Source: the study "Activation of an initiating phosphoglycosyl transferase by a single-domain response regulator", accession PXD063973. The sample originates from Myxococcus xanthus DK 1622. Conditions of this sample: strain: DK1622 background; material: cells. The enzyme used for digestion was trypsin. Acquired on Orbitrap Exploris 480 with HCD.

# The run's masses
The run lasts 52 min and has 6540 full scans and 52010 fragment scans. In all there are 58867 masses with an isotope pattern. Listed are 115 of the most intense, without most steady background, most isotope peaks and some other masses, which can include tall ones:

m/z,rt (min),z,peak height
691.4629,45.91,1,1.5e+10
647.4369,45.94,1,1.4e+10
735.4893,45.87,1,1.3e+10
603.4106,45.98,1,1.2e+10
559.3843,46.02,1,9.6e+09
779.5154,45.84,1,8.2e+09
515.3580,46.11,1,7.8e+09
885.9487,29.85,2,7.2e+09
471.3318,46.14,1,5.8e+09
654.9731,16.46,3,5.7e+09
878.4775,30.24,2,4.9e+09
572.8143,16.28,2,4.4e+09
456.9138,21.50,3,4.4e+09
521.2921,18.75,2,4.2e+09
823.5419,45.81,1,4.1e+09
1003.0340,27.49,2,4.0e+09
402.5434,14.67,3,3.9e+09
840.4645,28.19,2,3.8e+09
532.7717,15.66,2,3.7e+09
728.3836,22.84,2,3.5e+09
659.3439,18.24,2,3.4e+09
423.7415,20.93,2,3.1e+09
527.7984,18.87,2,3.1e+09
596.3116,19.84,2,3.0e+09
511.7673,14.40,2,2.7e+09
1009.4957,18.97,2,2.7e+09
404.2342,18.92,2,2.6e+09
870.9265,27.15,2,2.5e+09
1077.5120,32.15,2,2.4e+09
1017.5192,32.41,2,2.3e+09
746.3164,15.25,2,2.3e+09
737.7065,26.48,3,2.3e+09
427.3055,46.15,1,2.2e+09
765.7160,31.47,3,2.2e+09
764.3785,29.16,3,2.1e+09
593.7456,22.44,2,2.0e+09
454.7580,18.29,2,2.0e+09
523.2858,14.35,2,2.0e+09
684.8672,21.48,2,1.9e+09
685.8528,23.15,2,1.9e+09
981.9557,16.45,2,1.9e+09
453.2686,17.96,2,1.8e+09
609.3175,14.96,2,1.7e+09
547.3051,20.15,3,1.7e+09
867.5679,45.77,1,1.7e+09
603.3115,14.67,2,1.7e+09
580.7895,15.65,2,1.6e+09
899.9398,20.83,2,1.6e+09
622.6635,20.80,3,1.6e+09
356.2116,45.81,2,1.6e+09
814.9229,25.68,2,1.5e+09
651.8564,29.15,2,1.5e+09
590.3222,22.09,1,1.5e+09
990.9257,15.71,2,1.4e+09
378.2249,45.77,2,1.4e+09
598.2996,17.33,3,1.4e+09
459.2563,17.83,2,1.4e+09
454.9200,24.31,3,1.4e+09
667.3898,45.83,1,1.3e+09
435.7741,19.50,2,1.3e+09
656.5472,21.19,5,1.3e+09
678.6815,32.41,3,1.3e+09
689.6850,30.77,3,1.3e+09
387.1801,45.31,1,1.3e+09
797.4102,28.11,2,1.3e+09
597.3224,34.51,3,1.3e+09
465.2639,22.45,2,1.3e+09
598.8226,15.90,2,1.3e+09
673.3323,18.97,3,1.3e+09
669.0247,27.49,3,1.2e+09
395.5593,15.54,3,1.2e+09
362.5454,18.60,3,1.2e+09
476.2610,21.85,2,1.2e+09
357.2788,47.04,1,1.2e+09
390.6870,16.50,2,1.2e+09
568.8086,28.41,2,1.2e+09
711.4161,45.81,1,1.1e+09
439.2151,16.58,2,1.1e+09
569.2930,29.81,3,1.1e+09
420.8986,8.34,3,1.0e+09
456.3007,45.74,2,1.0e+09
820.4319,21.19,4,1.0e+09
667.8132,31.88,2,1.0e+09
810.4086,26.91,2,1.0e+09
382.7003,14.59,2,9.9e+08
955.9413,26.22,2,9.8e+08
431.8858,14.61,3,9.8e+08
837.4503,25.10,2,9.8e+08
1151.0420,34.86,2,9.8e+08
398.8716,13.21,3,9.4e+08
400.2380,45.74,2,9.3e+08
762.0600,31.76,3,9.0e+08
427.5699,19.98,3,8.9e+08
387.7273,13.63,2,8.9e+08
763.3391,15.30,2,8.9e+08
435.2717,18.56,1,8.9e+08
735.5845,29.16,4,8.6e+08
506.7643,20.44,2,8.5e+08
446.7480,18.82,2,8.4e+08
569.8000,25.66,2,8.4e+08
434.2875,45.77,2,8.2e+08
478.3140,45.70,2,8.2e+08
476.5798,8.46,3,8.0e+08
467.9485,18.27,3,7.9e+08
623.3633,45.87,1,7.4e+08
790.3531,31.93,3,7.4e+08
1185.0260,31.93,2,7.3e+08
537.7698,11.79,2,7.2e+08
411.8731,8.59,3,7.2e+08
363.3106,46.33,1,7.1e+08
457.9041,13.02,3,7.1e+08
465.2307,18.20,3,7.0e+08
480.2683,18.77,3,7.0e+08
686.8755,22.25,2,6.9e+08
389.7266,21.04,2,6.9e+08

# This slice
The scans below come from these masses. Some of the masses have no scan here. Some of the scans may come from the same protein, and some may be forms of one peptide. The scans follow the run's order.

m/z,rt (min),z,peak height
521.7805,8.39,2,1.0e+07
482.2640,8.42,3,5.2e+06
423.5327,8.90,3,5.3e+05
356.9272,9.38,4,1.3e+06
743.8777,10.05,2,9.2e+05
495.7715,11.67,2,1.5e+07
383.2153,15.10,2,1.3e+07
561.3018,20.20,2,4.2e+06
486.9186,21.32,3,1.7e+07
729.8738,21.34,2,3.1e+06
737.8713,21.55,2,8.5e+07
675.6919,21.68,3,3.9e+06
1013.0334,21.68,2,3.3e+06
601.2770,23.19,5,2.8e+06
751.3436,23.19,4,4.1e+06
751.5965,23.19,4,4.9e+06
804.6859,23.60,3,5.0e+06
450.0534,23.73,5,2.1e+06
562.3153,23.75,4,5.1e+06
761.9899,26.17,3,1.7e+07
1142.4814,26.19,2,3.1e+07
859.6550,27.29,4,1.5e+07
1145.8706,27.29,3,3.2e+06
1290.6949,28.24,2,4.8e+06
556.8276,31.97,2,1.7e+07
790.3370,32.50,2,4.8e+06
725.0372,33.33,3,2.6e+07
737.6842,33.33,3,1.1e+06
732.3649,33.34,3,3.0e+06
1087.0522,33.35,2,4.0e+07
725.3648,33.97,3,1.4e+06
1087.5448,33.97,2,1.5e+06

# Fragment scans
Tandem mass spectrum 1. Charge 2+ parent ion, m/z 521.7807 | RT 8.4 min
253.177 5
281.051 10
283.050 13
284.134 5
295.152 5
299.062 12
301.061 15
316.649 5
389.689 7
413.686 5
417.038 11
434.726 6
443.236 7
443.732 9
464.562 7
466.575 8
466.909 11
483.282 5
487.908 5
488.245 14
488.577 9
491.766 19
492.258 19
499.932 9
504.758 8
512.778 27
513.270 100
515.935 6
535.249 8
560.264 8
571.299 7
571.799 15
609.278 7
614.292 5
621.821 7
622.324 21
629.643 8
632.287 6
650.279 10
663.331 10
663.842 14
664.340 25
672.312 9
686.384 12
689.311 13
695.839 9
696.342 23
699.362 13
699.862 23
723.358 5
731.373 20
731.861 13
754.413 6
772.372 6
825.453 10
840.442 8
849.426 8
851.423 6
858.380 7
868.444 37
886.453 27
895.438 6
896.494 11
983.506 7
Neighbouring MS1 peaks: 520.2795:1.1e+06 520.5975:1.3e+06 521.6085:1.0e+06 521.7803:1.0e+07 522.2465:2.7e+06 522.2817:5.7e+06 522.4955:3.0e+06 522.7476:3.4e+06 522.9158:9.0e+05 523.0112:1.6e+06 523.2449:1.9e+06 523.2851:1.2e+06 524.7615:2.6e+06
Best hit: RPNSYLHR
Confidence: probable, 85%
Other possibilities: none
From: Phosphoenolpyruvate carboxykinase [GTP] (pckG, Q1DCV2)
Matched peaks: 886.45 = y7+ | 443.73 = y7++ | 868.44 = b7+ | 434.73 = b7++ | 295.15 = y2-NH3+ | 571.30 = y4-NH3+ | 772.37 = y6-NH3+ | 851.42 = b7-NH3+ | 512.78 = parent-H2O++ | 513.27 = parent-NH3++

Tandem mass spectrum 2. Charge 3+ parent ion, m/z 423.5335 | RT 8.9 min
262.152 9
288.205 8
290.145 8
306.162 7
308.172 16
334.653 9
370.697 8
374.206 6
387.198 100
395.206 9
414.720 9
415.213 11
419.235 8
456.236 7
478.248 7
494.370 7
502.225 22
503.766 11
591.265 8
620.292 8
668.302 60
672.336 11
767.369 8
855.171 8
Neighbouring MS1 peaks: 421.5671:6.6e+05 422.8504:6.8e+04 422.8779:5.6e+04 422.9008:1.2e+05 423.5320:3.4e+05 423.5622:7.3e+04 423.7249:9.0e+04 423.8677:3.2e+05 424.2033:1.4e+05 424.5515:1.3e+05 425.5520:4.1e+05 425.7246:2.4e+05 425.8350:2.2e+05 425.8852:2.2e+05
Best hit: GLHSTGDVDPDR
Confidence: secure, 99%
Other possibilities: none
From: Phosphoenolpyruvate carboxykinase [GTP] (pckG, Q1DCV2)
Matched peaks: 290.15 = y2+ | 387.20 = y3+ | 502.23 = y4+ | 308.17 = b3+ | 395.21 = b4+ | 668.30 = b7+ | 334.65 = b7++ | 767.37 = b8+

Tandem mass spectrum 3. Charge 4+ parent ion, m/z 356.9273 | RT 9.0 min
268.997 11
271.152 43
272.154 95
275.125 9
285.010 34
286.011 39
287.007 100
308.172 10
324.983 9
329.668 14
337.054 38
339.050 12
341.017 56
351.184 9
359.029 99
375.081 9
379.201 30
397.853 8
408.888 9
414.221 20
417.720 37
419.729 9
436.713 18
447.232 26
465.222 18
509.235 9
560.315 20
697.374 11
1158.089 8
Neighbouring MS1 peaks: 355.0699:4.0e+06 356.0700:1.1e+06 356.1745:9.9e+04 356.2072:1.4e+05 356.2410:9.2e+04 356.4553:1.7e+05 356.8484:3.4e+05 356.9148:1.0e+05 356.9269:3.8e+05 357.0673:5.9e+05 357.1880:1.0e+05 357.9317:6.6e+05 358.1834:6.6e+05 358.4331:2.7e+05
Best hit: GLHSTGDVDPDRR
Confidence: secure, 99%
Other possibilities: none
From: Phosphoenolpyruvate carboxykinase [GTP] (pckG, Q1DCV2)
Matched peaks: 272.15 = y4++ | 329.67 = y5++ | 379.20 = y6++ | 436.71 = y7++ | 465.22 = y8++ | 308.17 = b3+

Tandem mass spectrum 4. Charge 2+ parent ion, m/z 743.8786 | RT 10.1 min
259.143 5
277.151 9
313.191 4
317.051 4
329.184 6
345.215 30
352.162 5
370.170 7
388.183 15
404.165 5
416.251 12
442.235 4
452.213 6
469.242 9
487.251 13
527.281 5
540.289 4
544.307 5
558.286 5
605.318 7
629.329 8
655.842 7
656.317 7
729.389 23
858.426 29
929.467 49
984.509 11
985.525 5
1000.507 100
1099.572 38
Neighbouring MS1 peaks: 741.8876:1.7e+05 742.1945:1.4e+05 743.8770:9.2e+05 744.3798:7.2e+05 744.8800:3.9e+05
Best hit: ASTQVAAEGQQAPTK
Confidence: secure, 99%
Other possibilities: none
From: Phosphoenolpyruvate carboxykinase [GTP] (pckG, Q1DCV2)
Matched peaks: 345.22 = y3+ | 416.25 = y4+ | 544.31 = y5+ | 729.39 = y7+ | 858.43 = y8+ | 929.47 = y9+ | 1000.51 = y10+ | 1099.57 = y11+ | 388.18 = b4+ | 487.25 = b5+ | 558.29 = b6+ | 629.33 = b7+ | 527.28 = y5-NH3+ | 605.32 = y12-H2O++ | 655.84 = y13-H2O++ | 370.17 = b4-H2O+ | 469.24 = b5-H2O+ | 329.18 = int. TQV

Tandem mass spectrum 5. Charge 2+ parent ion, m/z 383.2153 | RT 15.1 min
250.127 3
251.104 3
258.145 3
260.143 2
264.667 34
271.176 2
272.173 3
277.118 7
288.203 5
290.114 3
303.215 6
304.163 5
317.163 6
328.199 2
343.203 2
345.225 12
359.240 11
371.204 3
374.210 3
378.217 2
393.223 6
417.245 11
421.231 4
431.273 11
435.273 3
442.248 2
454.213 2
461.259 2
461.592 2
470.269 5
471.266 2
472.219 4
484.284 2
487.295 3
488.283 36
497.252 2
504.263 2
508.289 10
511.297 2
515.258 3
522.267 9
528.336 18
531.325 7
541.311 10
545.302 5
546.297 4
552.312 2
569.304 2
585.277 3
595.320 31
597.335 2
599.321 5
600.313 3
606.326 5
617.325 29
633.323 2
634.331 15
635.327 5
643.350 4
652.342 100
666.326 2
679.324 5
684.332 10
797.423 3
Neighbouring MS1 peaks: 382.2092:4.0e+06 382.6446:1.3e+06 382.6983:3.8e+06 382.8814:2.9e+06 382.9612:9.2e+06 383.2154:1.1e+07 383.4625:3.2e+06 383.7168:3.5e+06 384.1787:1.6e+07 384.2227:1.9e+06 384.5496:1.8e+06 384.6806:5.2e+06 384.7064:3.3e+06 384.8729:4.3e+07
Best hit: IGSYLGR
Confidence: probable, 90%
Other possibilities: none
From: Phosphoenolpyruvate carboxykinase [GTP] (pckG, Q1DCV2)
Matched peaks: 345.23 = y3+ | 508.29 = y4+ | 595.32 = y5+ | 652.34 = y6+ | 258.15 = b3+ | 328.20 = y3-NH3+ | 634.33 = y6-H2O+ | 374.21 = parent-H2O++

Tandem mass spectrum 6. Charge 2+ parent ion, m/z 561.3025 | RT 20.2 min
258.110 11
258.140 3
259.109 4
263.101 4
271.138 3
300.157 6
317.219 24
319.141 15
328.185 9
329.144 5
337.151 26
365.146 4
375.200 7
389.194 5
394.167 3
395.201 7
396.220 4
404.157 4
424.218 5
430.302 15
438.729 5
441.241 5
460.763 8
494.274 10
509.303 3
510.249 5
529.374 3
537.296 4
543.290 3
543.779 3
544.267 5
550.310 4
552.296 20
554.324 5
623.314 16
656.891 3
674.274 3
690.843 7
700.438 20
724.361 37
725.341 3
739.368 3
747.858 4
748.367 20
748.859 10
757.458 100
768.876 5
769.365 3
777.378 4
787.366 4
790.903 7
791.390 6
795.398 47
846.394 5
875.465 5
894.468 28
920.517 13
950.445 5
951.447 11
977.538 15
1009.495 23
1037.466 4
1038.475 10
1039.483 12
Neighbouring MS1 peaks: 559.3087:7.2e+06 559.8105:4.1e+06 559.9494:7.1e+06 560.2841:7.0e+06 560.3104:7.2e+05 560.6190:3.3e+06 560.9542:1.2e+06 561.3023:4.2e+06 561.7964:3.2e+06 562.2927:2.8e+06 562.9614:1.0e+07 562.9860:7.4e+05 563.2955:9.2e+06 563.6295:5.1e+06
Best hit: GSGYGGNVLLGK
Confidence: secure, 99%
Other possibilities: none
From: Phosphoenolpyruvate carboxykinase [GTP] (pckG, Q1DCV2)
Matched peaks: 317.22 = y3+ | 430.30 = y4+ | 529.37 = y5+ | 700.44 = y7+ | 757.46 = y8+ | 920.52 = y9+ | 460.76 = y9++ | 977.54 = y10+ | 365.15 = b4+ | 404.16 = b5-H2O+ | 787.37 = b9-H2O+ | 337.15 = a4+ | 552.30 = parent-H2O++ | 271.14 = int. GNV

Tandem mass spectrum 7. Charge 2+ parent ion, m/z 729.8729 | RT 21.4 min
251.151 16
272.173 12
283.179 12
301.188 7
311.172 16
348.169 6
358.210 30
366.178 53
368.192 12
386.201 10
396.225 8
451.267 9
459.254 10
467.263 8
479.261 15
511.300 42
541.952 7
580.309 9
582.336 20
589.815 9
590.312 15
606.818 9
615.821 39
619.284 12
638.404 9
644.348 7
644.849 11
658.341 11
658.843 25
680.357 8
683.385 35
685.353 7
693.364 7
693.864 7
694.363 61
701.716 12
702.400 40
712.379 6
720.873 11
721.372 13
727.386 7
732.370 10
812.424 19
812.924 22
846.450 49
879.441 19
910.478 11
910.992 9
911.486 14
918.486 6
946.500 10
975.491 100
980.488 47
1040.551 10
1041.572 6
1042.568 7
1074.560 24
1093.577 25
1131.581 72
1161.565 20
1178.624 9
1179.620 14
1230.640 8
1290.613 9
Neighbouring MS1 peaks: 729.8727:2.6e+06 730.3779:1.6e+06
Best hit: VEHLTFIC[Carbamidomethyl]TPNK
Confidence: secure, 99%
Other possibilities: none
From: Phosphoenolpyruvate carboxykinase [GTP] (pckG, Q1DCV2)
Matched peaks: 358.21 = y3+ | 459.25 = y4+ | 619.28 = y5+ | 732.37 = y6+ | 879.44 = y7+ | 980.49 = y8+ | 1093.58 = y9+ | 1230.64 = y10+ | 615.82 = y10++ | 366.18 = b3+ | 479.26 = b4+ | 580.31 = b5+ | 727.39 = b6+ | 606.82 = y10-H2O++ | 348.17 = b3-H2O+ | 451.27 = a4+ | 720.87 = parent-H2O++ | 721.37 = parent-NH3++

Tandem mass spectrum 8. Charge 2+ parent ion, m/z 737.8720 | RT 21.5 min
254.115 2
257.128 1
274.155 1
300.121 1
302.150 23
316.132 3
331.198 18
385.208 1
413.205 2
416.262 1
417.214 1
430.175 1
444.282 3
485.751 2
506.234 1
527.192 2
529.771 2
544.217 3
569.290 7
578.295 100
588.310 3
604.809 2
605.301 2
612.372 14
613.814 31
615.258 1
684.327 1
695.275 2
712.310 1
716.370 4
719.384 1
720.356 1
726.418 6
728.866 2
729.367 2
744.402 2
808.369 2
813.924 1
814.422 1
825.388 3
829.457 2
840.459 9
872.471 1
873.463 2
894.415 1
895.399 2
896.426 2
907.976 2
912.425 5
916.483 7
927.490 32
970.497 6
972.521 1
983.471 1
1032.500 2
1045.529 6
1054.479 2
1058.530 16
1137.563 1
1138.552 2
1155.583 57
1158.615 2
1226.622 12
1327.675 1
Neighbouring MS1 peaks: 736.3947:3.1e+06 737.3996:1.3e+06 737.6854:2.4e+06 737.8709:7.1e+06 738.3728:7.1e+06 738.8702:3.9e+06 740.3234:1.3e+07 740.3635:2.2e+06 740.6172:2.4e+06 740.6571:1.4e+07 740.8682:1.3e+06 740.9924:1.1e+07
Best hit: FTAPMSNNPALSPK
Confidence: secure, 99%
Other possibilities: none
From: Phosphoenolpyruvate carboxykinase [GTP] (pckG, Q1DCV2)
Matched peaks: 331.20 = y3+ | 444.28 = y4+ | 612.37 = y6+ | 726.42 = y7+ | 840.46 = y8+ | 927.49 = y9+ | 1058.53 = y10+ | 529.77 = y10++ | 1155.58 = y11+ | 578.30 = y11++ | 1226.62 = y12+ | 613.81 = y12++ | 1327.68 = y13+ | 417.21 = b4+ | 1137.56 = y11-H2O+ | 1138.55 = y11-NH3+ | 569.29 = y11-H2O++ | 604.81 = y12-H2O++ | 605.30 = y12-NH3++ | 302.15 = b3-H2O+ | 728.87 = parent-H2O++ | 316.13 = int. PMS | 430.18 = int. PMSN | 544.22 = int. PMSNN | 729.37 = parent-H2O++ isotope

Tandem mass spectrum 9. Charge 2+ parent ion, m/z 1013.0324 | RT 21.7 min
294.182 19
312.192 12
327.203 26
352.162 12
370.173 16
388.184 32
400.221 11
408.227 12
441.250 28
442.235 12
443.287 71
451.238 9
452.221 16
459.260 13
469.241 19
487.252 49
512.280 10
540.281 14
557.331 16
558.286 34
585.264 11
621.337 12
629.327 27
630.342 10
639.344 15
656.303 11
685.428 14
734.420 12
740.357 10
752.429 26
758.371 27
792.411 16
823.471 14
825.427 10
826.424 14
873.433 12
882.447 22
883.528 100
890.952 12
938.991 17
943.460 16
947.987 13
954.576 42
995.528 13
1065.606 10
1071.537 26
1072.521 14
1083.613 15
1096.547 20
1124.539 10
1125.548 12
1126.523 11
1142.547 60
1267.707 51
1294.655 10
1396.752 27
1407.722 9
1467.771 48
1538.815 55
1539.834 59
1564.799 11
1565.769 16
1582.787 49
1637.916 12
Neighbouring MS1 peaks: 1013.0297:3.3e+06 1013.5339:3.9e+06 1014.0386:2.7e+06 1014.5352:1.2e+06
Against scan 4, this peptide measures about 538.31 Da heavier. Recurring here: scan 4's b4+, b5+, b6+ and b7+. Moved by the same mass: that scan's y3+ to 883.53 (y8+ here), y4+ to 954.58 (y9+ here), y7+ to 1267.71 (y12+ here), y8+ to 1396.75 (y13+ here), y9+ to 1467.77 (y14+ here).
Best hit: ASTQVAAEGQQAPTKNPTLL
Confidence: secure, 99%
Other possibilities: none
From: Phosphoenolpyruvate carboxykinase [GTP] (pckG, Q1DCV2)
Matched peaks: 443.29 = y4+ | 557.33 = y5+ | 685.43 = y6+ | 883.53 = y8+ | 954.58 = y9+ | 1267.71 = y12+ | 1396.75 = y13+ | 1467.77 = y14+ | 1538.82 = y15+ | 388.18 = b4+ | 487.25 = b5+ | 558.29 = b6+ | 629.33 = b7+ | 758.37 = b8+ | 943.46 = b10+ | 1142.55 = b12+ | 1582.79 = b16+ | 890.95 = b18++ | 1065.61 = y10-NH3+ | 370.17 = b4-H2O+ | 469.24 = b5-H2O+ | 540.28 = b6-H2O+ | 740.36 = b8-H2O+ | 1124.54 = b12-H2O+ | 1565.77 = b16-NH3+ | 459.26 = a5+ | 294.18 = int. PTL-H2O | 312.19 = int. PTL | 327.20 = int. PTK | 400.22 = int. TQVA | 441.25 = int. PTKN | 639.34 = int. PTKNPT | 1125.55 = b12-H2O+ isotope

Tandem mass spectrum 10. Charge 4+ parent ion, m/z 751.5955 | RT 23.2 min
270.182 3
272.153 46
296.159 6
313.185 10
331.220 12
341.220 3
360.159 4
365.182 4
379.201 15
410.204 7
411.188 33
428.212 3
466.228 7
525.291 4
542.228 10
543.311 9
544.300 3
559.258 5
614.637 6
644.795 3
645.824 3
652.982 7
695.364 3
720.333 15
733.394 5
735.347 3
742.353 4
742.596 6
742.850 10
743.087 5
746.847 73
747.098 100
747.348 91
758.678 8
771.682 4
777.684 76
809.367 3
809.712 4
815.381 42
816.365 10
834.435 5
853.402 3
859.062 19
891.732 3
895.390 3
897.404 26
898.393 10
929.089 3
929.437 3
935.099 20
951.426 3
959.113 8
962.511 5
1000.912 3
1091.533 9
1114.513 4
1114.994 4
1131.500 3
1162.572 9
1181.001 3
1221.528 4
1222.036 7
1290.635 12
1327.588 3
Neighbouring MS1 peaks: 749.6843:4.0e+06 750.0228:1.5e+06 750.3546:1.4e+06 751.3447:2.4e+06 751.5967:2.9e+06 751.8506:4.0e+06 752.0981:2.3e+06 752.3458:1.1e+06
Best hit: QALDMLGDSDDFNRGLHSTGDVDPDRR at M+1
Confidence: probable, 85%
Other possibilities: QALDMLGDSDDFN[Deamidated]RGLHSTGDVDPDRR, outside chance, 15%
From: Phosphoenolpyruvate carboxykinase [GTP] (pckG, Q1DCV2)
Matched peaks for the first candidate: 331.22 = y2+ | 272.15 = y4++ | 379.20 = y6++ | 929.44 = y8+ | 614.64 = y16+++ | 652.98 = y17+++ | 720.33 = y19+++ | 758.68 = y20+++ | 777.68 = y21+++ | 815.38 = y22+++ | 859.06 = y23+++ | 897.40 = y24+++ | 935.10 = y25+++ | 313.19 = b3+ | 428.21 = b4+ | 559.26 = b5+ | 525.29 = y4-H2O+ | 296.16 = b3-NH3+ | 410.20 = b4-H2O+ | 411.19 = b4-NH3+ | 542.23 = b5-NH3+ | 1114.99 = b21-NH3++ | 1221.53 = b23-H2O++ | 1222.04 = b23-NH3++ | 1327.59 = b25-H2O++ | 746.85 = parent-H2O++++ | 747.10 = parent-NH3++++ | 360.16 = int. LDM | 747.35 = parent-NH3++++ isotope

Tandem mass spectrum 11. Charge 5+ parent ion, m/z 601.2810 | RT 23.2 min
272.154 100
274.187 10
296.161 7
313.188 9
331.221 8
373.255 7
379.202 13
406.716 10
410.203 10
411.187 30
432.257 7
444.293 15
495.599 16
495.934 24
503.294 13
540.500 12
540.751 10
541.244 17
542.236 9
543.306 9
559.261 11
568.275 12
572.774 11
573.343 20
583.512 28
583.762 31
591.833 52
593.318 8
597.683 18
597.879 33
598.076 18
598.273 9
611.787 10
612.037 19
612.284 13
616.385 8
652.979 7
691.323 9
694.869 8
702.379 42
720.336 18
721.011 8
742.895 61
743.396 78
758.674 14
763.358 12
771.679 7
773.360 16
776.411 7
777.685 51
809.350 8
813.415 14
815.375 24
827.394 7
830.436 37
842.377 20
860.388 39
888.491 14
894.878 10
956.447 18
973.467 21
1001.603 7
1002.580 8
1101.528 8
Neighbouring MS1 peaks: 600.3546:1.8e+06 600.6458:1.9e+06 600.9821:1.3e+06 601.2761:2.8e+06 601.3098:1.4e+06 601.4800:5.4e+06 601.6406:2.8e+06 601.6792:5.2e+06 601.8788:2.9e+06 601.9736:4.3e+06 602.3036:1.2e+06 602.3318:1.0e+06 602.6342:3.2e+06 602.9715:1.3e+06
Best hit: QALDMLGDSDDFNRGLHSTGDVDPDRR
Confidence: probable, 90%
Other possibilities: none
From: Phosphoenolpyruvate carboxykinase [GTP] (pckG, Q1DCV2)
Matched peaks: 331.22 = y2+ | 543.31 = y4+ | 272.15 = y4++ | 379.20 = y6++ | 652.98 = y17+++ | 691.32 = y18+++ | 720.34 = y19+++ | 758.67 = y20+++ | 777.69 = y21+++ | 815.38 = y22+++ | 313.19 = b3+ | 559.26 = b5+ | 296.16 = b3-NH3+ | 410.20 = b4-H2O+ | 411.19 = b4-NH3+ | 541.24 = b5-H2O+ | 542.24 = b5-NH3+ | 809.35 = b15-H2O++ | 597.68 = parent-H2O^5 | 597.88 = parent-NH3^5 | 598.08 = parent-NH3^5 isotope | 598.27 = parent-NH3^5 2nd isotope
Apparently also in the isolation window: RVTWDDSLQEEAVVR (3+, m/z 601.64): 274.19 = y2+ | 373.26 = y3+ | 444.29 = y4+ | 702.38 = y6+ | 773.36 = b6+ | 830.44 = y7+ | 860.39 = b7+ | 1101.53 = b9+

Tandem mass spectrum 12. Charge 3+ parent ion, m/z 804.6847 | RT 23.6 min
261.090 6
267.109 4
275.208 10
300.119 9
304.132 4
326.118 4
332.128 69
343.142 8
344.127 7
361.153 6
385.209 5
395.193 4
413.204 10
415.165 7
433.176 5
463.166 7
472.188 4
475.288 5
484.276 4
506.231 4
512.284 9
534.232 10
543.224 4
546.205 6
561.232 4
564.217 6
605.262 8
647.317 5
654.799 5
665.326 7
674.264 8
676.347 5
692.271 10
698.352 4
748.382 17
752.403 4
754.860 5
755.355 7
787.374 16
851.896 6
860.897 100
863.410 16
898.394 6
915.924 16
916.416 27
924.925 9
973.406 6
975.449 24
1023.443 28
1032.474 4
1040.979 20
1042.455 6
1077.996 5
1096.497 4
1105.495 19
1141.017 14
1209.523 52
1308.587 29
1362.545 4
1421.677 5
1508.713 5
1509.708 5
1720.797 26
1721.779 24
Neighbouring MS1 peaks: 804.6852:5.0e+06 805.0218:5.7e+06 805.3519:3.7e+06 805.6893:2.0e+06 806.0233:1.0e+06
Best hit: MAEMTQPDSIVWC[Carbamidomethyl]DGSEAEKK
Confidence: secure, 99%
Other possibilities: none
From: Phosphoenolpyruvate carboxykinase [GTP] (pckG, Q1DCV2)
Matched peaks: 275.21 = y2+ | 475.29 = y4+ | 748.38 = y7+ | 863.41 = y8+ | 1023.44 = y9+ | 1209.52 = y10+ | 605.26 = y10++ | 1308.59 = y11+ | 654.80 = y11++ | 1421.68 = y12+ | 1508.71 = y13+ | 754.86 = y13++ | 1720.80 = y15+ | 860.90 = y15++ | 924.93 = y16++ | 975.45 = y17++ | 1040.98 = y18++ | 1105.50 = y19++ | 1141.02 = y20++ | 332.13 = b3+ | 463.17 = b4+ | 564.22 = b5+ | 692.27 = b6+ | 851.90 = y15-H2O++ | 915.92 = y16-H2O++ | 916.42 = y16-NH3++ | 1096.50 = y19-H2O++ | 546.21 = b5-H2O+ | 674.26 = b6-H2O+ | 304.13 = a3+ | 261.09 = int. EM | 300.12 = int. PDS | 343.14 = int. MTQ-H2O | 361.15 = int. MTQ | 413.20 = int. PDSI | 433.18 = int. AEMT | 698.35 = int. PDSIVW | 755.36 = y13++ isotope | 1509.71 = y13+ isotope

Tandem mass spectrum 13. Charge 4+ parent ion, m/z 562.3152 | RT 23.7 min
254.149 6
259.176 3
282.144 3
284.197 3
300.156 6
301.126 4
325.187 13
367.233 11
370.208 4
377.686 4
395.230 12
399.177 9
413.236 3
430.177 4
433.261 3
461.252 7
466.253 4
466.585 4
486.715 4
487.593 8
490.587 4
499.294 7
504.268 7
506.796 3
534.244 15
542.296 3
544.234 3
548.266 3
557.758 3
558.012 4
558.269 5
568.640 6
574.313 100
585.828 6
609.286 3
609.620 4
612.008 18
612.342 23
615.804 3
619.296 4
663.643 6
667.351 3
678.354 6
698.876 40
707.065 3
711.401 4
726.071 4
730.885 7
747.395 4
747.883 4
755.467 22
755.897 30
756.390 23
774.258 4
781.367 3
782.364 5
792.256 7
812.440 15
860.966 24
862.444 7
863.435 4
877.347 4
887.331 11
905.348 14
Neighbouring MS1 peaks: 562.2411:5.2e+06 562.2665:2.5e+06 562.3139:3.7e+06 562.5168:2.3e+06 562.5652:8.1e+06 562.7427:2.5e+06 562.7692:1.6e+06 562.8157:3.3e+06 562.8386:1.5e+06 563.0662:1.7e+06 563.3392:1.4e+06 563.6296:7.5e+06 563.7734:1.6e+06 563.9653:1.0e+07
Best hit: EGILIPLNPEKRPNSYLHR
Confidence: probable, 90%
Other possibilities: none
From: Phosphoenolpyruvate carboxykinase [GTP] (pckG, Q1DCV2)
Matched peaks: 585.83 = y9++ | 698.88 = y11++ | 466.25 = y11+++ | 755.90 = y12++ | 504.27 = y12+++ | 812.44 = y13++ | 860.97 = y14++ | 574.31 = y14+++ | 612.01 = y15+++ | 300.16 = b3+ | 413.24 = b4+ | 282.14 = b3-H2O+ | 395.23 = b4-H2O+ | 284.20 = int. GIL | 325.19 = int. PLN | 466.59 = y11+++ isotope | 612.34 = y15+++ isotope

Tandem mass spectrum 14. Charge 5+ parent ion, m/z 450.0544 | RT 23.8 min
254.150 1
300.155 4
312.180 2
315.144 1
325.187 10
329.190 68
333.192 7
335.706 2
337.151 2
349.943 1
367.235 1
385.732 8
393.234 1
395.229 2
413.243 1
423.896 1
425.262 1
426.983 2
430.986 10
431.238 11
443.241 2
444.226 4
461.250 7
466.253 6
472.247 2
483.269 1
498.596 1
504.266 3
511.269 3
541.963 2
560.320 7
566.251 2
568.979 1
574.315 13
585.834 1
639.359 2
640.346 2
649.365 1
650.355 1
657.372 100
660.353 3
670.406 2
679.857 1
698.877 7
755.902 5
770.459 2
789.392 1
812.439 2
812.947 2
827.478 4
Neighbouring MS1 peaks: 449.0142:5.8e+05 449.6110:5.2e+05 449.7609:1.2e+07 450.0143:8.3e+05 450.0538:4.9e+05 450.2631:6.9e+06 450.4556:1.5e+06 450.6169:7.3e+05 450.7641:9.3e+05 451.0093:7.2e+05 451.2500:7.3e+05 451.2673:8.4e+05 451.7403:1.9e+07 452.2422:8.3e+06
Same neutral mass as scan 13, at another charge and at about the same time. Recurring here: scan 13's b4+, y9++, y11++, y11+++, y12++, y12+++, y13++ and y14+++.
Best hit: EGILIPLNPEKRPNSYLHR
Confidence: secure, 99%
Other possibilities: none
From: Phosphoenolpyruvate carboxykinase [GTP] (pckG, Q1DCV2)
Matched peaks: 312.18 = y2+ | 425.26 = y3+ | 789.39 = y6+ | 585.83 = y9++ | 650.36 = y10++ | 698.88 = y11++ | 466.25 = y11+++ | 755.90 = y12++ | 504.27 = y12+++ | 812.44 = y13++ | 541.96 = y13+++ | 574.32 = y14+++ | 300.16 = b3+ | 413.24 = b4+ | 395.23 = b4-H2O+ | 812.95 = y13++ isotope
Apparently also in the isolation window: AGLPVQWK (2+, m/z 449.76): 333.19 = y2+ | 461.25 = y3+ | 560.32 = y4+ | 657.37 = y5+ | 770.46 = y6+ | 827.48 = y7+

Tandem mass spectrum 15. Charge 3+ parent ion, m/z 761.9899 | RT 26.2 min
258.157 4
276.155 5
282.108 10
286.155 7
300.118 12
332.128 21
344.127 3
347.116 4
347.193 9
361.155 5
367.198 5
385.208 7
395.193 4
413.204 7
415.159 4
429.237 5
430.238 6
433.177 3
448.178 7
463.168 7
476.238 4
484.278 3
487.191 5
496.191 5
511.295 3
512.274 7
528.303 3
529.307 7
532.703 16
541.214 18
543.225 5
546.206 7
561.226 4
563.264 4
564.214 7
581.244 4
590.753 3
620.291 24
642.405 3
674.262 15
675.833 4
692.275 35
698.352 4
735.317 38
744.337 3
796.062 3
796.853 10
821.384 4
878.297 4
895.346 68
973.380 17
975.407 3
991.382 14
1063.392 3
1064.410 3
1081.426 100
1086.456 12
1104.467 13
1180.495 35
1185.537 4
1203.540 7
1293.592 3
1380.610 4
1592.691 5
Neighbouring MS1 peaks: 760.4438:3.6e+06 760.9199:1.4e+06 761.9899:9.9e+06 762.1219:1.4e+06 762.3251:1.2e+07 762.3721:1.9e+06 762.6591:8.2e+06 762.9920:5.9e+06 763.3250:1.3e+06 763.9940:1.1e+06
Compared with scan 12, the neutral mass is about 128.08 Da lighter. Recurring here: that scan's b3+, b4+, b5+ and b6+. Shifted by that mass, divided by the ion's charge: that scan's y7+ to 620.29 (y6+ here), y8+ to 735.32 (y7+ here), y9+ to 895.35 (y8+ here), y10+ to 1081.43 (y9+ here), y10++ to 541.21 (y9++ here).
Best hit: MAEMTQPDSIVWC[Carbamidomethyl]DGSEAEK
Confidence: secure, 99%
Other possibilities: none
From: Phosphoenolpyruvate carboxykinase [GTP] (pckG, Q1DCV2)
Matched peaks: 276.16 = y2+ | 347.19 = y3+ | 476.24 = y4+ | 563.26 = y5+ | 620.29 = y6+ | 735.32 = y7+ | 895.35 = y8+ | 448.18 = y8++ | 1081.43 = y9+ | 541.21 = y9++ | 1180.50 = y10+ | 590.75 = y10++ | 1380.61 = y12+ | 1592.69 = y14+ | 796.85 = y14++ | 332.13 = b3+ | 463.17 = b4+ | 564.21 = b5+ | 692.28 = b6+ | 991.38 = b9+ | 1104.47 = b10+ | 1203.54 = b11+ | 1064.41 = y9-NH3+ | 532.70 = y9-NH3++ | 546.21 = b5-H2O+ | 674.26 = b6-H2O+ | 973.38 = b9-H2O+ | 1086.46 = b10-H2O+ | 1185.54 = b11-H2O+ | 282.11 = int. PDS-H2O | 286.16 = int. VW | 300.12 = int. PDS | 347.12 = int. WC[Carbamidomethyl] | 361.16 = int. MTQ | 413.20 = int. PDSI | 433.18 = int. AEMT | 512.27 = int. PDSIV | 698.35 = int. PDSIVW

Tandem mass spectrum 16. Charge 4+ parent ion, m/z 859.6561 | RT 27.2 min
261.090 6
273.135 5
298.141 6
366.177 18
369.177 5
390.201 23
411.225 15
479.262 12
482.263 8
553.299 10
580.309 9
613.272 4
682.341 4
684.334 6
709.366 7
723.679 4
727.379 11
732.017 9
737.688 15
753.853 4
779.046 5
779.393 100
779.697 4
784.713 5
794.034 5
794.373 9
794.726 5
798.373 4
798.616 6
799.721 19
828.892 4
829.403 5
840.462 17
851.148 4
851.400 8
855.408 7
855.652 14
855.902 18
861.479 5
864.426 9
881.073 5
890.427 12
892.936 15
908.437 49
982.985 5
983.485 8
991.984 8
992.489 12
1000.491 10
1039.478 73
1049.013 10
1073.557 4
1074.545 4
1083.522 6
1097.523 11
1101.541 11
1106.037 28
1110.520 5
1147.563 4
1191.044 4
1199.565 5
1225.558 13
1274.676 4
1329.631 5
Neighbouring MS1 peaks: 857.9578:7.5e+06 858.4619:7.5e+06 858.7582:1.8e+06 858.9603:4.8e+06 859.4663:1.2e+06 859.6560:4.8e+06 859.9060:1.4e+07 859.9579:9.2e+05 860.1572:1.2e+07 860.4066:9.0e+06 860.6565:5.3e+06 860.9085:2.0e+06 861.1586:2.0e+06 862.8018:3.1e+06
Relative to scan 7, the neutral mass is about 1976.86 Da heavier. Shared peaks include that scan's b3+, b4+, b5+ and b6+.
Best hit: VEHLTFIC[Carbamidomethyl]TPNKTDAGPTNNWMEPEAAYTK
Confidence: secure, 99%
Other possibilities: none
From: Phosphoenolpyruvate carboxykinase [GTP] (pckG, Q1DCV2)
Matched peaks: 411.23 = y3+ | 482.26 = y4+ | 553.30 = y5+ | 682.34 = y6+ | 779.39 = y7+ | 390.20 = y7++ | 908.44 = y8+ | 1039.48 = y9+ | 1225.56 = y10+ | 366.18 = b3+ | 479.26 = b4+ | 580.31 = b5+ | 727.38 = b6+ | 840.46 = b7+ | 1000.49 = b8+ | 1101.54 = b9+ | 864.43 = b15++ | 892.94 = b16++ | 991.98 = b18++ | 1049.01 = b19++ | 1106.04 = b20++ | 737.69 = b20+++ | 799.72 = b21+++ | 890.43 = y8-H2O+ | 709.37 = b6-H2O+ | 1083.52 = b9-H2O+ | 982.99 = b18-H2O++ | 1097.52 = b20-NH3++ | 261.09 = int. ME | 298.14 = int. PEA | 369.18 = int. PEAA | 613.27 = int. PTNNW | 983.49 = b18-H2O++ isotope | 992.49 = b18++ isotope

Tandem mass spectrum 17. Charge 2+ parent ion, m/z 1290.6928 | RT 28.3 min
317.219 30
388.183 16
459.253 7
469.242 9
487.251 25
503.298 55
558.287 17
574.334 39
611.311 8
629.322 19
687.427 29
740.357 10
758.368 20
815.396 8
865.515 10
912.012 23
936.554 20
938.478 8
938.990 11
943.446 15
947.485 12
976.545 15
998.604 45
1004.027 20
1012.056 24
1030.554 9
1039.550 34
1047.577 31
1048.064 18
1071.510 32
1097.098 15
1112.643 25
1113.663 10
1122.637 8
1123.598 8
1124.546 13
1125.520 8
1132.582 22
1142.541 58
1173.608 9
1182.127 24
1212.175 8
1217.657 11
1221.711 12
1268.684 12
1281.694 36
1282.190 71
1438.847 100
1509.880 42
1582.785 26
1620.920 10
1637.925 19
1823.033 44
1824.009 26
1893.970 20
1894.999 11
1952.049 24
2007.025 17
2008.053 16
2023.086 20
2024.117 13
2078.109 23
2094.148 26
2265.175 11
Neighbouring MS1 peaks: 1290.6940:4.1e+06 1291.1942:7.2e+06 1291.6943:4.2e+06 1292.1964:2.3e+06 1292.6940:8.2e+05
Against scan 9, the neutral mass is about 555.32 Da heavier. The peaks in common include scan 9's b4+, b5+, b6+, b7+, b8+, b10+, b12+ and b16+. Shifted by that mass: scan 9's y4+ to 998.60 (y9+ here), y5+ to 1112.64 (y10+ here), y8+ to 1438.85 (y13+ here), y9+ to 1509.88 (y14+ here), y12+ to 1823.03 (y17+ here).
Best hit: ASTQVAAEGQQAPTKNPTLLAWVAK
Confidence: secure, 99%
Other possibilities: none
From: Phosphoenolpyruvate carboxykinase [GTP] (pckG, Q1DCV2)
Matched peaks: 317.22 = y3+ | 503.30 = y4+ | 574.33 = y5+ | 687.43 = y6+ | 998.60 = y9+ | 1112.64 = y10+ | 1438.85 = y13+ | 1509.88 = y14+ | 1637.93 = y15+ | 1823.03 = y17+ | 912.01 = y17++ | 1952.05 = y18+ | 976.55 = y18++ | 2023.09 = y19+ | 1012.06 = y19++ | 2094.15 = y20+ | 1047.58 = y20++ | 1097.10 = y21++ | 388.18 = b4+ | 487.25 = b5+ | 558.29 = b6+ | 629.32 = b7+ | 758.37 = b8+ | 815.40 = b9+ | 943.45 = b10+ | 1071.51 = b11+ | 1142.54 = b12+ | 1582.79 = b16+ | 1893.97 = b19+ | 947.49 = b19++ | 2007.03 = b20+ | 1004.03 = b20++ | 2078.11 = b21+ | 1039.55 = b21++ | 1132.58 = b22++ | 1182.13 = b23++ | 1217.66 = b24++ | 1620.92 = y15-NH3+ | 469.24 = b5-H2O+ | 611.31 = b7-H2O+ | 740.36 = b8-H2O+ | 1124.55 = b12-H2O+ | 1125.52 = b12-NH3+ | 938.48 = b19-H2O++ | 938.99 = b19-NH3++ | 1030.55 = b21-H2O++ | 1123.60 = b22-H2O++ | 1173.61 = b23-NH3++ | 459.25 = a5+ | 1281.69 = parent-H2O++ | 1282.19 = parent-NH3++

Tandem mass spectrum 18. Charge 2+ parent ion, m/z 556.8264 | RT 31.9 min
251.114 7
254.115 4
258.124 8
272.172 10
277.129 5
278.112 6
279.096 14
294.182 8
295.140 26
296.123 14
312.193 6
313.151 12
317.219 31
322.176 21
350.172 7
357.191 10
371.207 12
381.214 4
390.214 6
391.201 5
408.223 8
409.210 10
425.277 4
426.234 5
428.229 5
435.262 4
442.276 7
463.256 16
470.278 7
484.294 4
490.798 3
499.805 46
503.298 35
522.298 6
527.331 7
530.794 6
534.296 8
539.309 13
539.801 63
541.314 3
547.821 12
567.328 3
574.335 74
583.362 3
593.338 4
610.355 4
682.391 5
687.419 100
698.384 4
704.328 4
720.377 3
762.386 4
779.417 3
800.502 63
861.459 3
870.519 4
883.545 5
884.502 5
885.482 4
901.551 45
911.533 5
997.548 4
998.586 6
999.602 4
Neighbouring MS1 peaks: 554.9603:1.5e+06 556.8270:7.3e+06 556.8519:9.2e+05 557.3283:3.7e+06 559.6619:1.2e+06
Compared with scan 17, the neutral mass is about 1467.73 Da lighter. The peaks in common include scan 17's y3+, y4+, y5+ and y6+. Shifted by that mass: scan 17's b19+ to 426.23 (b4+ here).
Best hit: NPTLLAWVAK
Confidence: secure, 99%
Other possibilities: none
From: Phosphoenolpyruvate carboxykinase [GTP] (pckG, Q1DCV2)
Matched peaks: 317.22 = y3+ | 503.30 = y4+ | 574.34 = y5+ | 687.42 = y6+ | 800.50 = y7+ | 901.55 = y8+ | 499.81 = y9++ | 313.15 = b3+ | 426.23 = b4+ | 610.36 = b6+ | 883.55 = y8-H2O+ | 442.28 = y8-H2O++ | 490.80 = y9-H2O++ | 295.14 = b3-H2O+ | 296.12 = b3-NH3+ | 408.22 = b4-H2O+ | 409.21 = b4-NH3+ | 547.82 = parent-H2O++ | 258.12 = int. AW | 294.18 = int. PTL-H2O | 312.19 = int. PTL | 357.19 = int. AWV | 371.21 = int. LAW | 425.28 = int. PTLL | 428.23 = int. AWVA | 470.28 = int. LAWV | 484.29 = int. LLAW | 682.39 = int. PTLLAW

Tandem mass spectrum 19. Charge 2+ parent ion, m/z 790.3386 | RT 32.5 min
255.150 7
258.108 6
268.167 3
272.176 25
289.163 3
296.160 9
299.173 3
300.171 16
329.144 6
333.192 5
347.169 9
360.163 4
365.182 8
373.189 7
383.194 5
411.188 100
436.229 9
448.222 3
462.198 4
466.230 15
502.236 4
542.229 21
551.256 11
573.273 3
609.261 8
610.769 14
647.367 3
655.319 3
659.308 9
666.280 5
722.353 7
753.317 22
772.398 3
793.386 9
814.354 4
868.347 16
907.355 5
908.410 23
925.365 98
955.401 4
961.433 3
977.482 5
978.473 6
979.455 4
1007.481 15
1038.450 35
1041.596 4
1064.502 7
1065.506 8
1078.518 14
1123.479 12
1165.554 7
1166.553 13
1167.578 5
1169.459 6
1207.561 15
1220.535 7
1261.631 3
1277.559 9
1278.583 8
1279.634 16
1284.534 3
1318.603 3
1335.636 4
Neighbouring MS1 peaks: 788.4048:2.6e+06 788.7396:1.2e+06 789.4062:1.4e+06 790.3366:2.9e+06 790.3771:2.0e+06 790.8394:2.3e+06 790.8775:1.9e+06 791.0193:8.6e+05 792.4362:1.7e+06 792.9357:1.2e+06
Best hit: [Gln->pyro-Glu]-QALDMLGDSDDFNR
Confidence: secure, 99%
Other possibilities: none
From: Phosphoenolpyruvate carboxykinase [GTP] (pckG, Q1DCV2)
Matched peaks: 289.16 = y2+ | 436.23 = y3+ | 551.26 = y4+ | 666.28 = y5+ | 753.32 = y6+ | 868.35 = y7+ | 925.37 = y8+ | 1038.45 = y9+ | 1284.53 = y11+ | 296.16 = b3+ | 411.19 = b4+ | 542.23 = b5+ | 655.32 = b6+ | 907.36 = y8-H2O+ | 268.17 = a3+ | 383.19 = a4+

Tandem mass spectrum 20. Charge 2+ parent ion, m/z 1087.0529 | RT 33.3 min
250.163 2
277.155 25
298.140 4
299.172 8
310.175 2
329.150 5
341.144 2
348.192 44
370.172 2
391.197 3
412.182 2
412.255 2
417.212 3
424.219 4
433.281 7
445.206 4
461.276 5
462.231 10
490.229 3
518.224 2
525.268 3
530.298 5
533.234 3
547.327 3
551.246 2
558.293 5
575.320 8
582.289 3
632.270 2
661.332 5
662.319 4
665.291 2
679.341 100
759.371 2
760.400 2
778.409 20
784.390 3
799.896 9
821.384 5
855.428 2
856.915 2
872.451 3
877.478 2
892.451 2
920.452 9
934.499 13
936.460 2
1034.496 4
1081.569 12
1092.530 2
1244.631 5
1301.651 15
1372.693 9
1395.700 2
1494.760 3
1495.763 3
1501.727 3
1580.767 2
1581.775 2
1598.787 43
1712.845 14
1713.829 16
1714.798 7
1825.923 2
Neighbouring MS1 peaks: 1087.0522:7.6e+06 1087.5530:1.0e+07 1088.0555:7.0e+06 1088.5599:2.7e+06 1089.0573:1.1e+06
Best hit: LYAINPEAGYFGVVPGTNYK
Confidence: secure, 99%
Other possibilities: none
From: Phosphoenolpyruvate carboxykinase [GTP] (pckG, Q1DCV2)
Matched peaks: 310.18 = y2+ | 424.22 = y3+ | 525.27 = y4+ | 582.29 = y5+ | 679.34 = y6+ | 778.41 = y7+ | 877.48 = y8+ | 934.50 = y9+ | 1081.57 = y10+ | 1244.63 = y11+ | 1301.65 = y12+ | 1372.69 = y13+ | 1501.73 = y14+ | 1598.79 = y15+ | 799.90 = y15++ | 856.92 = y16++ | 1825.92 = y17+ | 277.16 = b2+ | 348.19 = b3+ | 461.28 = b4+ | 575.32 = b5+ | 872.45 = b8+ | 1092.53 = b10+ | 1395.70 = b13+ | 1494.76 = b14+ | 661.33 = y6-H2O+ | 662.32 = y6-NH3+ | 760.40 = y7-H2O+ | 1580.77 = y15-H2O+ | 558.29 = b5-NH3+ | 784.39 = b7-NH3+ | 855.43 = b8-NH3+ | 433.28 = a4+ | 547.33 = a5+ | 298.14 = int. PEA | 299.17 = int. AIN | 341.14 = int. NPE | 370.17 = int. PGTN | 412.18 = int. NPEA | 518.22 = int. PEAGY | 533.23 = int. PGTNY | 665.29 = int. PEAGYF | 1495.76 = b14+ isotope | 1581.78 = y15-H2O+ isotope

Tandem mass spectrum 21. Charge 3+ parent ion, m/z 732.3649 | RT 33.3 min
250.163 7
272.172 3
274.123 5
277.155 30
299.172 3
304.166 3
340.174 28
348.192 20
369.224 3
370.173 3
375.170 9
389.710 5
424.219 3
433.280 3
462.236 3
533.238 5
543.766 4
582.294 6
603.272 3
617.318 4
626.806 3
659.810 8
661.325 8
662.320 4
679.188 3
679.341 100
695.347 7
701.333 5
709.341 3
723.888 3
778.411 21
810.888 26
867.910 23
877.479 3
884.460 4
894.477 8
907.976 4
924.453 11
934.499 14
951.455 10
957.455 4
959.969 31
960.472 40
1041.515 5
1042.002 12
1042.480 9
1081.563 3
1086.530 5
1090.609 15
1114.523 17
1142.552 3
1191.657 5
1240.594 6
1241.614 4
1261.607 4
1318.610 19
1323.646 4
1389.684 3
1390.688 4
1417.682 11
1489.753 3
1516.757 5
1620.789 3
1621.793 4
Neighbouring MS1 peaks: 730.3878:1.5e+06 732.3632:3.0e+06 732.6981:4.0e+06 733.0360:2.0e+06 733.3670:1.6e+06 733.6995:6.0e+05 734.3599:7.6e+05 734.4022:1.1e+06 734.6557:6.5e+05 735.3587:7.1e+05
Against scan 20, this peptide measures about 21.98 Da heavier. Recurring here: that scan's b3+, y3+, y5+, y6+, y7+, y8+, y9+ and y10+. Shifted by that mass, divided by the ion's charge: scan 20's b10+ to 1114.52, b13+ to 1417.68, b14+ to 1516.76, y15++ to 810.89, y16++ to 867.91.
Best hit: LYAINPEAGYFGVVPGTNYK, carrying a sodium ion in place of a proton (+21.982 Da) at an undetermined site
Confidence: probable, 90%
Other possibilities: none
From: Phosphoenolpyruvate carboxykinase [GTP] (pckG, Q1DCV2)
Matched peaks: 424.22 = y3+ | 582.29 = y5+ | 679.34 = y6+ | 340.17 = y6++ | 778.41 = y7+ | 389.71 = y7++ | 877.48 = y8+ | 934.50 = y9+ | 1081.56 = y10+ | 810.89 = y15++ | 867.91 = y16++ | 924.45 = y17++ | 959.97 = y18++ | 1041.52 = y19++ | 277.16 = b2+ | 348.19 = b3+ | 951.46 = b9+ | 1114.52 = b10+ | 1318.61 = b12+ | 1417.68 = b13+ | 1516.76 = b14+ | 661.33 = y6-H2O+ | 662.32 = y6-NH3+ | 1086.53 = a10+ | 1389.68 = a13+ | 299.17 = int. AIN | 304.17 = int. FGV | 370.17 = int. PGTN | 462.24 = int. YAIN | 533.24 = int. PGTNY | 960.47 = y18++ isotope | 1390.69 = a13+ isotope

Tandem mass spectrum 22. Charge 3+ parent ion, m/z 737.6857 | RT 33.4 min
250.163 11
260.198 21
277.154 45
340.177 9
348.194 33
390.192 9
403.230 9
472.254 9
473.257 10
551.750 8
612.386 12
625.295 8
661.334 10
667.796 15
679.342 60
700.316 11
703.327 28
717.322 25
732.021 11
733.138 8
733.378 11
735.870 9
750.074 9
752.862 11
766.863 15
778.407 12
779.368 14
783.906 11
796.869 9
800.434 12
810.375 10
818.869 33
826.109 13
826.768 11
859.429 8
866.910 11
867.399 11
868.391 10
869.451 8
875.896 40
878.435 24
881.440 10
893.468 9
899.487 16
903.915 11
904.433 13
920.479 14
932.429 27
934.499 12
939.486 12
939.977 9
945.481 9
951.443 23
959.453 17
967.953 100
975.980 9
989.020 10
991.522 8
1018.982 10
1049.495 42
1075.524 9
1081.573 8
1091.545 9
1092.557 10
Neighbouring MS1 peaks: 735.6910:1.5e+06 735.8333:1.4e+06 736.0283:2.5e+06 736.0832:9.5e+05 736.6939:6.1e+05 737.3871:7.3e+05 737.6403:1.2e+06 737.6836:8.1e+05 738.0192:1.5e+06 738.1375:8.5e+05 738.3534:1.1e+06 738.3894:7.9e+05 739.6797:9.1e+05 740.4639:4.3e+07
Best hit: LYAINPEAGYFGVVPGTNYK + a calcium ion in place of two protons (+37.947 Da) (site open)
Confidence: uncertain, 40%
Other possibilities: none
From: Phosphoenolpyruvate carboxykinase [GTP] (pckG, Q1DCV2), if the peptide is right
Matched peaks: 679.34 = y6+ | 340.18 = y6++ | 778.41 = y7+ | 934.50 = y9+ | 1081.57 = y10+ | 818.87 = y15++ | 875.90 = y16++ | 932.43 = y17++ | 967.95 = y18++ | 1049.50 = y19++ | 277.15 = b2+ | 348.19 = b3+ | 661.33 = y6-H2O+ | 959.45 = y18-NH3++ | 732.02 = parent-NH3+++

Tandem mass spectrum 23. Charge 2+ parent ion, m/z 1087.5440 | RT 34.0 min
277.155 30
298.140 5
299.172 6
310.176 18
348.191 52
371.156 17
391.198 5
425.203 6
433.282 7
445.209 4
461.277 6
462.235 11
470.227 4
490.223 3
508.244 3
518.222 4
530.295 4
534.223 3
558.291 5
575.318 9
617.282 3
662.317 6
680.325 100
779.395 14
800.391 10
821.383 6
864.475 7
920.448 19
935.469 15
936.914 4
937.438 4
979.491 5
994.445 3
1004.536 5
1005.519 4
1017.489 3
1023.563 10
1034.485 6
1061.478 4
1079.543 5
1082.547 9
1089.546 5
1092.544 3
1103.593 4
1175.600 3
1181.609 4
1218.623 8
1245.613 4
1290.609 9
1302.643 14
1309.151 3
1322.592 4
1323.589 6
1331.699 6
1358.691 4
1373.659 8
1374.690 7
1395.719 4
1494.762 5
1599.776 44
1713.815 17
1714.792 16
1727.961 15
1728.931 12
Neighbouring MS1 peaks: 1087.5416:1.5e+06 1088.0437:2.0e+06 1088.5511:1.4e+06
Against scan 20, this peptide measures about 0.98 Da heavier. Shared peaks include that scan's b2+, b3+, b4+, b5+, b10+, b14+ and y2+. Shifted by that mass: scan 20's y3+ to 425.20, y6+ to 680.33, y7+ to 779.40, y10+ to 1082.55, y11+ to 1245.61.
Best hit: LYAINPEAGYFGVVPGTN[Deamidated]YK
Confidence: secure, 99%
Other possibilities: none
From: Phosphoenolpyruvate carboxykinase [GTP] (pckG, Q1DCV2)
Matched peaks: 310.18 = y2+ | 425.20 = y3+ | 680.33 = y6+ | 779.40 = y7+ | 1082.55 = y10+ | 1245.61 = y11+ | 1302.64 = y12+ | 1373.66 = y13+ | 1599.78 = y15+ | 800.39 = y15++ | 1713.82 = y16+ | 277.16 = b2+ | 348.19 = b3+ | 461.28 = b4+ | 575.32 = b5+ | 1092.54 = b10+ | 1494.76 = b14+ | 508.24 = y4-H2O+ | 662.32 = y6-H2O+ | 558.29 = b5-NH3+ | 433.28 = a4+ | 298.14 = int. PEA | 299.17 = int. AIN | 371.16 = int. PGTN[Deamidated] | 462.24 = int. YAIN | 518.22 = int. PEAGY | 534.22 = int. PGTN[Deamidated]Y

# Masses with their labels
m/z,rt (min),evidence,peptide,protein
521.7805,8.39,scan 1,RPNSYLHR,pckG
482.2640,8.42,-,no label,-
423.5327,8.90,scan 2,GLHSTGDVDPDR,pckG
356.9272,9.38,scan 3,GLHSTGDVDPDRR,pckG
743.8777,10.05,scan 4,ASTQVAAEGQQAPTK,pckG
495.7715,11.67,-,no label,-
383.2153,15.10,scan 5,IGSYLGR,pckG
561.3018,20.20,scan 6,GSGYGGNVLLGK,pckG
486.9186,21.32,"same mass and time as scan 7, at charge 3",VEHLTFIC[Carbamidomethyl]TPNK,pckG
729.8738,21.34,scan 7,VEHLTFIC[Carbamidomethyl]TPNK,pckG
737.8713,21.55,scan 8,FTAPMSNNPALSPK,pckG
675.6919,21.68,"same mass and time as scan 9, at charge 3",ASTQVAAEGQQAPTKNPTLL,pckG
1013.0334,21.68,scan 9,ASTQVAAEGQQAPTKNPTLL,pckG
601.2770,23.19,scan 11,QALDMLGDSDDFNRGLHSTGDVDPDRR,pckG
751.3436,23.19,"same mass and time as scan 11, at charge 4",QALDMLGDSDDFNRGLHSTGDVDPDRR,pckG
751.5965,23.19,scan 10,QALDMLGDSDDFNRGLHSTGDVDPDRR at M+1,pckG
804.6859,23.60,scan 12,MAEMTQPDSIVWC[Carbamidomethyl]DGSEAEKK,pckG
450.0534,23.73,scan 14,EGILIPLNPEKRPNSYLHR,pckG
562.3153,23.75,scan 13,EGILIPLNPEKRPNSYLHR,pckG
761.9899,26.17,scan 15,MAEMTQPDSIVWC[Carbamidomethyl]DGSEAEK,pckG
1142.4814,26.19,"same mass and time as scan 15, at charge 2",MAEMTQPDSIVWC[Carbamidomethyl]DGSEAEK,pckG
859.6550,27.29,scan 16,VEHLTFIC[Carbamidomethyl]TPNKTDAGPTNNWMEPEAAYTK,pckG
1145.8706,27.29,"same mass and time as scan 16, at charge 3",VEHLTFIC[Carbamidomethyl]TPNKTDAGPTNNWMEPEAAYTK,pckG
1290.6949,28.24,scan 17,ASTQVAAEGQQAPTKNPTLLAWVAK,pckG
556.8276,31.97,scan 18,NPTLLAWVAK,pckG
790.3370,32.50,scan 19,[Gln->pyro-Glu]-QALDMLGDSDDFNR,pckG
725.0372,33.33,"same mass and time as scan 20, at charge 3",LYAINPEAGYFGVVPGTNYK,pckG
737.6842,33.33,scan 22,LYAINPEAGYFGVVPGTNYK with a calcium ion in place of two protons (+37.947 Da); the site is not settled (only a guess),"pckG, if the peptide is right"
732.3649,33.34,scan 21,LYAINPEAGYFGVVPGTNYK + a sodium ion in place of a proton (+21.982 Da) (site open),pckG
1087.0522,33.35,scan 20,LYAINPEAGYFGVVPGTNYK,pckG
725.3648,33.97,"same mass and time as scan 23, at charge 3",LYAINPEAGYFGVVPGTN[Deamidated]YK,pckG
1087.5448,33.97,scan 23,LYAINPEAGYFGVVPGTN[Deamidated]YK,pckG

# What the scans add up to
- Scans 1, 2, 3, 4, 5, 6, 7, 8, 9, 10, 11, 12, 13, 14, 15, 16, 17, 18, 19, 20, 21 and 23: 18 peptides of Phosphoenolpyruvate carboxykinase [GTP] (pckG, Q1DCV2). These scans cover residues 2-47, 56-74, 83-112, 166-192, 207-218, 225-231, 300-319 and 381-394 of its 597 residues. Scan 22 may belong here too.